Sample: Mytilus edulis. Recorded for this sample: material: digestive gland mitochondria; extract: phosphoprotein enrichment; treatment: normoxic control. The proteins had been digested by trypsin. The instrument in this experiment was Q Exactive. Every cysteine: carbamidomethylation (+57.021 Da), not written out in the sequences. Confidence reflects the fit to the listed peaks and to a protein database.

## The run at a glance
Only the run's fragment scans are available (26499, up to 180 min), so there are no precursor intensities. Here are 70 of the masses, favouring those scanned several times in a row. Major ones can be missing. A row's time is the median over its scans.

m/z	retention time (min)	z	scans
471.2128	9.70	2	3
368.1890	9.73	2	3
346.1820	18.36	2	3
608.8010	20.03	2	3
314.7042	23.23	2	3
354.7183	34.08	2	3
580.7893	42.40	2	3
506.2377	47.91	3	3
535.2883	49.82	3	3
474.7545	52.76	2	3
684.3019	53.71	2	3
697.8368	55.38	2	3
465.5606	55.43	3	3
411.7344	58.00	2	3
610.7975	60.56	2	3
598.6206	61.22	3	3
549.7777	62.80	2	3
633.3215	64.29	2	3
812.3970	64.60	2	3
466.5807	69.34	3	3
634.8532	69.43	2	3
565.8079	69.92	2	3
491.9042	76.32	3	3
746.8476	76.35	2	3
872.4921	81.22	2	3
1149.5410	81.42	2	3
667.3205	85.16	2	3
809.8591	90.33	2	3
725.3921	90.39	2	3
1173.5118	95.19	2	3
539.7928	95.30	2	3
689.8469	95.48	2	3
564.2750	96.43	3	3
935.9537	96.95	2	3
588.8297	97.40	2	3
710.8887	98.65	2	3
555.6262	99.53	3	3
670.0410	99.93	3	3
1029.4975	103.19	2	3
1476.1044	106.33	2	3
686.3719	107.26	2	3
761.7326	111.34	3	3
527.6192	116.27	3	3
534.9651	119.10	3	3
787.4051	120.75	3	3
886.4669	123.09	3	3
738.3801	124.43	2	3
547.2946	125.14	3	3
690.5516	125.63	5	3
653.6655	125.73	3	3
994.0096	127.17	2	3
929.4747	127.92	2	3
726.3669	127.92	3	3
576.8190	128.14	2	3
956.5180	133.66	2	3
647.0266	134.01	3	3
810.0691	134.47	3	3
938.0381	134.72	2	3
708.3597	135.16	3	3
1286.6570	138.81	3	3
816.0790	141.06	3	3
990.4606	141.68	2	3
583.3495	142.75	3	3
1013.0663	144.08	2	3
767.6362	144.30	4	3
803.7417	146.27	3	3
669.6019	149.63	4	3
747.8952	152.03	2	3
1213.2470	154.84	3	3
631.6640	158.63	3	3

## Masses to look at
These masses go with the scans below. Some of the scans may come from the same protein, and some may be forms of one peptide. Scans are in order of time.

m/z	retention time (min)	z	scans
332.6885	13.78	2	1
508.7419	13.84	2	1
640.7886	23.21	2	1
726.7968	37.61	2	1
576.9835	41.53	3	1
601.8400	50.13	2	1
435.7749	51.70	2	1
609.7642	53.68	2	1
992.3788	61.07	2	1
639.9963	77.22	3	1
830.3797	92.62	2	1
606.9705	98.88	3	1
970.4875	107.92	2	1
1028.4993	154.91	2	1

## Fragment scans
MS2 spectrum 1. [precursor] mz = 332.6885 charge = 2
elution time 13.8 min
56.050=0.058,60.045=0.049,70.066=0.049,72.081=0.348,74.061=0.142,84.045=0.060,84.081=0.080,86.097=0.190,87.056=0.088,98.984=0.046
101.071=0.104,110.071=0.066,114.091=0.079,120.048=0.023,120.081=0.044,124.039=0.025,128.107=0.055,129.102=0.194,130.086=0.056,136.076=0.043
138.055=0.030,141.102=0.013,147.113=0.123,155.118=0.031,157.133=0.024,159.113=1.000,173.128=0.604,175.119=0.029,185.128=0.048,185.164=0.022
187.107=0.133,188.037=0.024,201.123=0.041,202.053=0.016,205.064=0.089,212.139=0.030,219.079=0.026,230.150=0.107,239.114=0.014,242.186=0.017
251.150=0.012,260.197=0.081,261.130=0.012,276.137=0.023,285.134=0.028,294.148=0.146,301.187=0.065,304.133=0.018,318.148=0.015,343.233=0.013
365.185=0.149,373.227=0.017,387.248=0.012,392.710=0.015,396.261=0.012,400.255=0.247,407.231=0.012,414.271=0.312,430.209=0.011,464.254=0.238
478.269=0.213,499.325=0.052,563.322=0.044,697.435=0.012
Best match: no peptide assigned

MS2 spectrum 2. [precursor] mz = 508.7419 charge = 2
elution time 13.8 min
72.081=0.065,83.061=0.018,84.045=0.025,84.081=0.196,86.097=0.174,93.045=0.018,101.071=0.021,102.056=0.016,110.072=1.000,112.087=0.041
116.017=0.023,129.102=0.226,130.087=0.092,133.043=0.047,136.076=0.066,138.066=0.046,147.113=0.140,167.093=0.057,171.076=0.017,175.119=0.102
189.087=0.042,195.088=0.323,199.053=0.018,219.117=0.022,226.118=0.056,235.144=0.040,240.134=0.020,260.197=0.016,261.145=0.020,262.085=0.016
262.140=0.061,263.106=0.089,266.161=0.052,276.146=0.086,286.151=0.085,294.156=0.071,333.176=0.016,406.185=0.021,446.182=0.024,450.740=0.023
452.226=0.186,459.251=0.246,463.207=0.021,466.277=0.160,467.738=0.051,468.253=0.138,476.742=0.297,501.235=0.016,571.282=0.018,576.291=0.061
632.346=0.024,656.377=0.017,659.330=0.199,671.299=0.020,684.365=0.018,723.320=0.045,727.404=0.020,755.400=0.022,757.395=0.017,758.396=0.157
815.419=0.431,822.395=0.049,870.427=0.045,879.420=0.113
Best match: HGVM[+15.9949]LCQR
Confidence in the match: high, 99%
Other candidates: nothing close
Source protein: K16330 (MEDL_6946, A0A8S3QAM9)
Assigned peaks:
- 72.08: imm. V
- 84.05: imm. Q-NH3
- 86.10: imm. L/I
- 101.07: imm. Q
- 110.07: imm. H
- 112.09: imm. R-NH3
- 133.04: imm. C(cam)
- 167.09: a2
- 175.12: y1
- 195.09: b2
- 266.16: a3
- 276.15: b3-H2O
- 286.15: y2-NH3
- 294.16: b3
- 446.18: y3-NH3
- 463.21: y3
- 476.74: p-CH4SO++
- 576.29: y4
- 659.33: y5-CH4SO
- 723.32: y5
- 758.40: y6-CH4SO
- 815.42: y7-CH4SO
- 822.40: y6
- 879.42: y7
Further peaks fit a co-eluting peptide: RPETSLADK, charge 2, m/z 508.77; its peaks: y1 147.11, y2 262.14, y3 333.18, b5 571.28, b6 684.37, b7 755.40, b8 870.43

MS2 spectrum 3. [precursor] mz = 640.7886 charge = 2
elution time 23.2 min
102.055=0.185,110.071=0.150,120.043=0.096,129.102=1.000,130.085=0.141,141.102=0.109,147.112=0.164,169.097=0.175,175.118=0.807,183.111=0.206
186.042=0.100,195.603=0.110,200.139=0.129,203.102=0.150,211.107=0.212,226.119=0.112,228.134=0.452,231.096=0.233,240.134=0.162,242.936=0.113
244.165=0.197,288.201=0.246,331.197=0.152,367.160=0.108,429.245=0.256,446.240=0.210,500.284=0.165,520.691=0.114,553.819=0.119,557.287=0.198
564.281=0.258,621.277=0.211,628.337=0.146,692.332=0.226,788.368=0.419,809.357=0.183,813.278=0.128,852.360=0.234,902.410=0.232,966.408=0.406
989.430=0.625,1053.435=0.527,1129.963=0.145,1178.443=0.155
Best match: LNSNCQEM[+15.9949]IR
Confidence in the match: high, 99%
Other candidates: nothing close
Source protein: Transmembrane protein 214 (MEDL_34575, A0A8S3SJX2)
Assigned peaks:
- 102.06: imm. E
- 175.12: y1
- 200.14: a2
- 211.11: b2-NH3
- 228.13: b2
- 288.20: y2
- 564.28: y4
- 628.34: y5-CH4SO
- 692.33: y5
- 788.37: y6-CH4SO
- 852.36: y6
- 902.41: y7-CH4SO
- 966.41: y7
- 1053.44: y8

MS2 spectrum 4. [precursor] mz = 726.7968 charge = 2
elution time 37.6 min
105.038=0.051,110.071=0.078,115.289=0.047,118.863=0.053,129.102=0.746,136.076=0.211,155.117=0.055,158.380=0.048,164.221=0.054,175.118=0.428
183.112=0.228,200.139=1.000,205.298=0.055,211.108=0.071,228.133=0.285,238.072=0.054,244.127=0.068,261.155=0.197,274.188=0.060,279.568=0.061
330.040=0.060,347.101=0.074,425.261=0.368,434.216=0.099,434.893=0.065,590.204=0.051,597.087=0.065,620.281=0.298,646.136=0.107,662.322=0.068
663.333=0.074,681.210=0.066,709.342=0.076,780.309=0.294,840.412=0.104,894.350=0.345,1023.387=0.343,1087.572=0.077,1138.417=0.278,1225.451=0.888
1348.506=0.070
Best match: NLSDENCGECVR
Confidence in the match: high, 99%
Other candidates: nothing close
Source protein: Zinc finger protein-like 1,Zinc finger protein-like 1 homolog (MEDL_53129, A0A8S3UBA1)
Assigned peaks:
- 175.12: y1
- 200.14: a2
- 211.11: b2-NH3
- 228.13: b2
- 274.19: y2
- 347.10: internal CGE
- 434.22: y3
- 620.28: y5
- 780.31: y6
- 894.35: y7
- 1023.39: y8
- 1138.42: y9
- 1225.45: y10

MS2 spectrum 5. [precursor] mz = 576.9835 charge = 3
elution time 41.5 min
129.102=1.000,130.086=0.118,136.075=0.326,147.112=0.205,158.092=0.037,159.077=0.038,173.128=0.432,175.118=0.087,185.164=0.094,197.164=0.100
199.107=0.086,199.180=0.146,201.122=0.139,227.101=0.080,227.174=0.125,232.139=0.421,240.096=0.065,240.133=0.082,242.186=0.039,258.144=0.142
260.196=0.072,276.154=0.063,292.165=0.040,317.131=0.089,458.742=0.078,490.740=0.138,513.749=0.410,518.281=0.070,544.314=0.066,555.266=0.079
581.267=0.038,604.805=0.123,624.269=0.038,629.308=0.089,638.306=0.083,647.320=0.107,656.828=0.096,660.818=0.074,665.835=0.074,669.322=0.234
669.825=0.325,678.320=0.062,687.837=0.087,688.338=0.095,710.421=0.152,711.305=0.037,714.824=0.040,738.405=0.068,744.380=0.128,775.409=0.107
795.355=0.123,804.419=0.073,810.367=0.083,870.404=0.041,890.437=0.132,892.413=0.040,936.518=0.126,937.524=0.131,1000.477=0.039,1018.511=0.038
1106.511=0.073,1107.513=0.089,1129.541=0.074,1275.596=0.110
Best match: KLIVEQQDKELEEK
Confidence in the match: high, 99%
Other candidates: nothing close
Source protein: Large ribosomal subunit protein uL11m (MEDL_11000, A0A8S3QS15)
Assigned peaks:
- 129.10: y1-H2O
- 130.09: y1-NH3
- 147.11: y1
- 242.19: b2
- 258.14: y2-H2O
- 276.15: y2
- 518.28: y4
- 629.31: y5-H2O
- 638.31: y10++
- 647.32: y5
- 687.84: y11++
- 688.34: y11++ isotope
- 744.38: y12++
- 775.41: y6
- 890.44: y7
- 936.52: b8-H2O
- 937.52: b8-H2O isotope
- 1000.48: y8-H2O
- 1018.51: y8
- 1129.54: y9-NH3
- 1275.60: y10

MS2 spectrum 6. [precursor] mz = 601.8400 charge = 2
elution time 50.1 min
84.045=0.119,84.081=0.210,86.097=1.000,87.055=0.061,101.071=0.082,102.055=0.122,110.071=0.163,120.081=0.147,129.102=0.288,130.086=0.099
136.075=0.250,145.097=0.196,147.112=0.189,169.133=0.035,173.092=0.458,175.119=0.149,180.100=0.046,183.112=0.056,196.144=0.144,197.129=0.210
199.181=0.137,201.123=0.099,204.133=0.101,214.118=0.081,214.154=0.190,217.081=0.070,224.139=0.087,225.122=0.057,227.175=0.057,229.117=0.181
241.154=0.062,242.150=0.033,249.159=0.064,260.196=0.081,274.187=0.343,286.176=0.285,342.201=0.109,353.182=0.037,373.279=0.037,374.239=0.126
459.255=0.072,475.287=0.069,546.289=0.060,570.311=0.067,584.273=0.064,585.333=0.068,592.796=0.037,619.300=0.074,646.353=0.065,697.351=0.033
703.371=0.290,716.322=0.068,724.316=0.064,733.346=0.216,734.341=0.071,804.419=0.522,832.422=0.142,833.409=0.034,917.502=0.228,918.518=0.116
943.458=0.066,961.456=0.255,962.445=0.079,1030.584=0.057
Best match: TAIITGGNTGIGK
Confidence in the match: high, 99%
Other candidates: nothing close
Source protein: RDH12 (MEDL_53201, A0A8S3UEN6)
Assigned peaks:
- 84.08: imm. K-NH3
- 86.10: imm. L/I
- 87.06: imm. N
- 129.10: y1-H2O
- 130.09: y1-NH3
- 145.10: a2
- 147.11: y1
- 173.09: b2
- 199.18: internal II-CO
- 204.13: y2
- 227.18: internal II
- 286.18: b3
- 374.24: y4
- 459.26: y10++
- 475.29: y5
- 646.35: y7
- 703.37: y8
- 804.42: y9
- 917.50: y10
- 1030.58: y11

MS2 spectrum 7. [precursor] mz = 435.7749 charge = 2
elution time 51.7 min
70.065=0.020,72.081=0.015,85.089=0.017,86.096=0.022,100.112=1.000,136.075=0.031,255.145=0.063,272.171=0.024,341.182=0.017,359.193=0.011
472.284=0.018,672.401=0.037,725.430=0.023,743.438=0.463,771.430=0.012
Best match: LALTSIPR
Confidence in the match: medium, 65%
Other candidates: none of these (very low, 35%)
Source protein: SLIT3 (MEDL_7002, A0A8S3Q4P9), if the peptide is right
Assigned peaks:
- 70.07: imm. P
- 86.10: imm. L/I
- 255.15: y2-NH3
- 272.17: y2
- 472.28: y4

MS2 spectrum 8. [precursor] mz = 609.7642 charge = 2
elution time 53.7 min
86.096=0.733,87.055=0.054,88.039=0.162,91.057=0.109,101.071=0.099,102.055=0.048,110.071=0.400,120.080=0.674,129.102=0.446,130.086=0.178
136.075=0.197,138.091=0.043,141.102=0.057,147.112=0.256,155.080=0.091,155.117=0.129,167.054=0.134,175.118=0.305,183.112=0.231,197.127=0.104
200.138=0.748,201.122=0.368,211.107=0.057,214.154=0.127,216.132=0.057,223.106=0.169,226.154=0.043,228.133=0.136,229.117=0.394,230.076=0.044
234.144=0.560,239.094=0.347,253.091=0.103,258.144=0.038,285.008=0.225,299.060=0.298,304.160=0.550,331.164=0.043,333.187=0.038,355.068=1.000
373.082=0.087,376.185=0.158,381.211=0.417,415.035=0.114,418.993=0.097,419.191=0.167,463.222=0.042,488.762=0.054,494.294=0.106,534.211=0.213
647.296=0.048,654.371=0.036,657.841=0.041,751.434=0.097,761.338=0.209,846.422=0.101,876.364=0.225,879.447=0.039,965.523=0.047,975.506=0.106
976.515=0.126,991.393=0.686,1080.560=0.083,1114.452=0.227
Best match: NLDDNIDDER
Confidence in the match: high, 99%
Other candidates: nothing close
Source protein: Polyadenylate-binding protein (MEDL_46622, A0A8S3TYX2)
Assigned peaks:
- 86.10: imm. L/I
- 87.06: a1
- 88.04: imm. D
- 102.06: imm. E
- 175.12: y1
- 200.14: a2
- 211.11: b2-NH3
- 228.13: b2
- 304.16: y2
- 419.19: y3
- 534.21: y4
- 647.30: y5
- 761.34: y6
- 876.36: y7
- 991.39: y8

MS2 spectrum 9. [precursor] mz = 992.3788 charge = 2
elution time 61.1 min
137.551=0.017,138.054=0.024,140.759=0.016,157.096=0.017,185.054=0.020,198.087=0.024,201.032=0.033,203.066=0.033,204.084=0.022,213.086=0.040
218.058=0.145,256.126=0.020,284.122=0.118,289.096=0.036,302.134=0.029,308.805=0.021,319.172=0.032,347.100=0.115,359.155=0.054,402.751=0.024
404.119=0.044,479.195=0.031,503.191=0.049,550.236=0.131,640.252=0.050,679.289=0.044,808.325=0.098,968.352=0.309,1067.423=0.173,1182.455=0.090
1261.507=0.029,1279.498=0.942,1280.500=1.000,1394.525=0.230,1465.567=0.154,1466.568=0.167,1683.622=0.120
Best match: DSVGCADPDVCEEACGSR
Confidence in the match: high, 99%
Other candidates: nothing close
Source protein: Sodium/glucose cotransporter 4 (MEDL_7989, A0A8S3QBX6)
Assigned peaks:
- 157.10: internal VG
- 185.05: b2-H2O
- 203.07: b2
- 213.09: internal DP
- 218.06: internal GC
- 284.12: b3-H2O
- 289.10: internal GCA
- 302.13: b3
- 319.17: y3
- 347.10: internal CAD
- 359.16: b4
- 404.12: internal GCAD
- 479.20: y4
- 550.24: y5
- 640.25: y11++
- 679.29: y6
- 808.33: y7
- 968.35: y8
- 1067.42: y9
- 1182.46: y10
- 1261.51: y11-H2O
- 1279.50: y11
- 1280.50: y11 isotope
- 1394.53: y12
- 1465.57: y13
- 1466.57: y13 isotope

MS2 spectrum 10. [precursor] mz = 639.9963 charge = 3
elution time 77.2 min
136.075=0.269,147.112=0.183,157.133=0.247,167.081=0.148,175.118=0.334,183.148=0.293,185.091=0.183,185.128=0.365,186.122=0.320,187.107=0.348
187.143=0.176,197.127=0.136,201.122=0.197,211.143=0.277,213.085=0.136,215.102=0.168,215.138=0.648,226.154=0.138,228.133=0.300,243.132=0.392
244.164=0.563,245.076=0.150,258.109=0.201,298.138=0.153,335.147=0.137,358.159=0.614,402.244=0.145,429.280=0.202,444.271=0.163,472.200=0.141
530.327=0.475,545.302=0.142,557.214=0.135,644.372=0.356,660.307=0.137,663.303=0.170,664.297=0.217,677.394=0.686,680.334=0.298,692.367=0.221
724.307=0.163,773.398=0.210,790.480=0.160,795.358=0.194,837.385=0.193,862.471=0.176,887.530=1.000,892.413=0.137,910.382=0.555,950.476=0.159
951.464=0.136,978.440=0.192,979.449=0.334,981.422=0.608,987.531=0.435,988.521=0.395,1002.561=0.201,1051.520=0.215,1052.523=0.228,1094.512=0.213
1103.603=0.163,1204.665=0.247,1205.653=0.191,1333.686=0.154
Best match: LEDVQETTDPLFTGKPK
Confidence in the match: high, 99%
Other candidates: nothing close
Source protein: Transmembrane protein 214 (MEDL_34575, A0A8S3SJX2)
Assigned peaks:
- 147.11: y1
- 215.14: a2
- 226.15: y2-H2O
- 243.13: b2
- 244.16: y2
- 358.16: b3
- 429.28: y4
- 444.27: y8++
- 472.20: internal EDVQ
- 530.33: y5
- 644.37: internal PLFTGK
- 677.39: y6
- 790.48: y7
- 887.53: y8
- 1002.56: y9
- 1103.60: y10
- 1333.69: y12

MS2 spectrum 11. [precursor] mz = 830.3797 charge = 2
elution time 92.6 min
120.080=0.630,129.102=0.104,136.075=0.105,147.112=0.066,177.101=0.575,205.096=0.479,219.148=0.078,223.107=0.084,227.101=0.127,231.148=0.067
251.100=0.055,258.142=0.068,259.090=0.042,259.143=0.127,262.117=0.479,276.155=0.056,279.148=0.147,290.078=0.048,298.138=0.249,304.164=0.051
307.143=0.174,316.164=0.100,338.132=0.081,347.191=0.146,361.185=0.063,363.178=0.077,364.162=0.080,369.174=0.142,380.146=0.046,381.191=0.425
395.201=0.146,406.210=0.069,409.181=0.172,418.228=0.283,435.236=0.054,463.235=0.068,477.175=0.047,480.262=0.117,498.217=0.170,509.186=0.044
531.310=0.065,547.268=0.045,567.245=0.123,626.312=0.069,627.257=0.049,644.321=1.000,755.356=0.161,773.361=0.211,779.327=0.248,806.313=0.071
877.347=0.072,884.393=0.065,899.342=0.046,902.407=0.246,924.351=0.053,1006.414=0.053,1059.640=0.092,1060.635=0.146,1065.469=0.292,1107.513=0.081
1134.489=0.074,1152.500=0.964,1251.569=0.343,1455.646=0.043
Best match: GFGFVSYEEPEAAEK
Confidence in the match: high, 99%
Other candidates: nothing close
Source protein: Polyadenylate-binding protein (MEDL_46622, A0A8S3TYX2)
Assigned peaks:
- 120.08: imm. F
- 129.10: y1-H2O
- 136.08: imm. Y
- 147.11: y1
- 177.10: a2
- 205.10: b2
- 223.11: internal SY-CO
- 227.10: internal EP
- 251.10: internal SY
- 258.14: y2-H2O
- 259.09: internal EE
- 262.12: b3
- 276.16: y2
- 298.14: internal PEA
- 304.16: internal GFV
- 347.19: y3
- 369.17: internal PEAA
- 380.15: internal SYE
- 381.19: a4
- 409.18: b4
- 418.23: y4
- 498.22: internal PEAAE
- 509.19: internal SYEE
- 547.27: y5
- 626.31: y6-H2O
- 644.32: y6
- 755.36: y7-H2O
- 773.36: y7
- 884.39: y8-H2O
- 902.41: y8
- 1065.47: y9
- 1134.49: y10-H2O
- 1152.50: y10
- 1251.57: y11
- 1455.65: y13

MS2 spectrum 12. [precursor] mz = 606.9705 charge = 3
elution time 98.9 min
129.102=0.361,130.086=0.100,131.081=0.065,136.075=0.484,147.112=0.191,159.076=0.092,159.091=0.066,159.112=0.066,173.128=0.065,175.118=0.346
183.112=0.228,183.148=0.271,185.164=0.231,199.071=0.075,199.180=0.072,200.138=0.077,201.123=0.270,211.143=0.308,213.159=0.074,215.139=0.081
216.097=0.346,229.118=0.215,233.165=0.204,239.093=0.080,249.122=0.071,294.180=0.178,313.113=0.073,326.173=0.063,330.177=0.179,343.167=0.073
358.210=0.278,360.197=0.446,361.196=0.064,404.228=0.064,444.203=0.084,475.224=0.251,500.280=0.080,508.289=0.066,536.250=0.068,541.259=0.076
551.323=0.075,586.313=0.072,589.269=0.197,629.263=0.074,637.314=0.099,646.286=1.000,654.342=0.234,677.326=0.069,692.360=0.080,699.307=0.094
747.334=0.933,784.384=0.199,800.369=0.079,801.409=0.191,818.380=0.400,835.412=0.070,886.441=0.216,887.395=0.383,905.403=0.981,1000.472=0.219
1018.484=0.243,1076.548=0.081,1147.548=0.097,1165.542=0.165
Best match: LDTNPLFISATGNDANR
Confidence in the match: high, 99%
Other candidates: nothing close
Source protein: K16330 (MEDL_6946, A0A8S3QAM9)
Assigned peaks:
- 131.08: internal SA-CO
- 159.08: internal SA
- 175.12: y1
- 183.15: internal PL-CO
- 201.12: a2
- 211.14: internal PL
- 216.10: internal TN
- 229.12: b2
- 343.17: y3-NH3
- 358.21: internal PLF
- 360.20: y3
- 444.20: b4
- 475.22: y4
- 541.26: b5
- 589.27: y5
- 629.26: y6-NH3
- 637.31: b6-NH3
- 646.29: y6
- 654.34: b6
- 747.33: y7
- 784.38: b7-NH3
- 801.41: b7
- 887.40: y9-H2O
- 905.40: y9
- 1000.47: y10-H2O
- 1018.48: y10
- 1147.55: y11-H2O

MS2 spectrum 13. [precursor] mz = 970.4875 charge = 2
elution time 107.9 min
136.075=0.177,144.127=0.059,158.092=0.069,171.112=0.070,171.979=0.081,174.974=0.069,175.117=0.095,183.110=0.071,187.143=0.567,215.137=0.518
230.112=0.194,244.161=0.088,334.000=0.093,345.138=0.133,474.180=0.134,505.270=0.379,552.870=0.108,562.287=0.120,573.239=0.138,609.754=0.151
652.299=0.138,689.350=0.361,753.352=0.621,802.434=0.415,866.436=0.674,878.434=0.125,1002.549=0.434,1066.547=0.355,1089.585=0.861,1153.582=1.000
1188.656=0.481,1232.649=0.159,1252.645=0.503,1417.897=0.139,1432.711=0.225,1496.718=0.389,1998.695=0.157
Best match: TITQDEVSSLLTM[+15.9949]TQTR
Confidence in the match: high, 99%
Other candidates: nothing close
Source protein: Transmembrane protein 214 (MEDL_34575, A0A8S3SJX2)
Assigned peaks:
- 158.09: y1-NH3
- 175.12: y1
- 187.14: a2
- 215.14: b2
- 230.11: internal TQ
- 345.14: internal TQD
- 474.18: internal TQDE
- 505.27: y4
- 652.30: y5
- 689.35: y6-CH4SO
- 753.35: y6
- 802.43: y7-CH4SO
- 866.44: y7
- 1002.55: y9-CH4SO
- 1066.55: y9
- 1089.59: y10-CH4SO
- 1153.58: y10
- 1188.66: y11-CH4SO
- 1252.65: y11
- 1432.71: y13-CH4SO
- 1496.72: y13

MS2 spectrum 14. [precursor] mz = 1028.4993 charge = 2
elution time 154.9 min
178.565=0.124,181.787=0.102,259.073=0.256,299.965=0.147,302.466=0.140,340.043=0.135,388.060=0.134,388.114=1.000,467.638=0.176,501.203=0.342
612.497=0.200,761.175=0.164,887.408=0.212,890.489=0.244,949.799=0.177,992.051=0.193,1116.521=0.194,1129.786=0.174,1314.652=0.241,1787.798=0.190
Best match: [-17.0265]-QM[+15.9949]ELLQNFYETTLDALK
Confidence in the match: fairly high, 90%
Other candidates: nothing close
Source protein: COP9 signalosome complex subunit 2 (MEDL_5349, A0A8S3Q247)
Assigned peaks:
- 259.07: b2
- 388.11: b3
- 501.20: b4
- 890.49: y8
- 1314.65: y11

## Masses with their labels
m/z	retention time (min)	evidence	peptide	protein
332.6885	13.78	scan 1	no label	-
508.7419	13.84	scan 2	HGVM[+15.9949]LCQR	K16330 (A0A8S3QAM9)
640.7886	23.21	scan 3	LNSNCQEM[+15.9949]IR	Transmembrane protein 214 (A0A8S3SJX2)
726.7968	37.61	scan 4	NLSDENCGECVR	Zinc finger protein-like 1,Zinc finger protein-like 1 homolog (A0A8S3UBA1)
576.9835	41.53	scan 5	KLIVEQQDKELEEK	Large ribosomal subunit protein uL11m (A0A8S3QS15)
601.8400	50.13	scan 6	TAIITGGNTGIGK	RDH12 (A0A8S3UEN6)
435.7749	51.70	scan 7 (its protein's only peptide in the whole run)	LALTSIPR (uncertain)	SLIT3 (A0A8S3Q4P9), if the peptide is right (rests on one peptide)
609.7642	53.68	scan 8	NLDDNIDDER	Polyadenylate-binding protein (A0A8S3TYX2)
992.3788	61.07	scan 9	DSVGCADPDVCEEACGSR	Sodium/glucose cotransporter 4 (A0A8S3QBX6)
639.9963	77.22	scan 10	LEDVQETTDPLFTGKPK	Transmembrane protein 214 (A0A8S3SJX2)
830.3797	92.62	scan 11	GFGFVSYEEPEAAEK	Polyadenylate-binding protein (A0A8S3TYX2)
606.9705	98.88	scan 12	LDTNPLFISATGNDANR	K16330 (A0A8S3QAM9)
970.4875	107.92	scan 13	TITQDEVSSLLTM[+15.9949]TQTR	Transmembrane protein 214 (A0A8S3SJX2)
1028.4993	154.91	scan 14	[-17.0265]-QM[+15.9949]ELLQNFYETTLDALK	COP9 signalosome complex subunit 2 (A0A8S3Q247)

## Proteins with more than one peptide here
- Scans 2 and 12: 2 peptides of K16330 (MEDL_6946, A0A8S3QAM9). These scans cover residues 247-263 and 523-530 of its 639 residues.
- Scans 3, 10 and 13: 3 peptides of Transmembrane protein 214 (MEDL_34575, A0A8S3SJX2). These scans cover residues 110-126, 146-162 and 169-178 of its 678 residues.
- Scans 8 and 11: 2 peptides of Polyadenylate-binding protein (MEDL_46622, A0A8S3TYX2). These scans cover residues 236-250 and 304-313 of its 647 residues.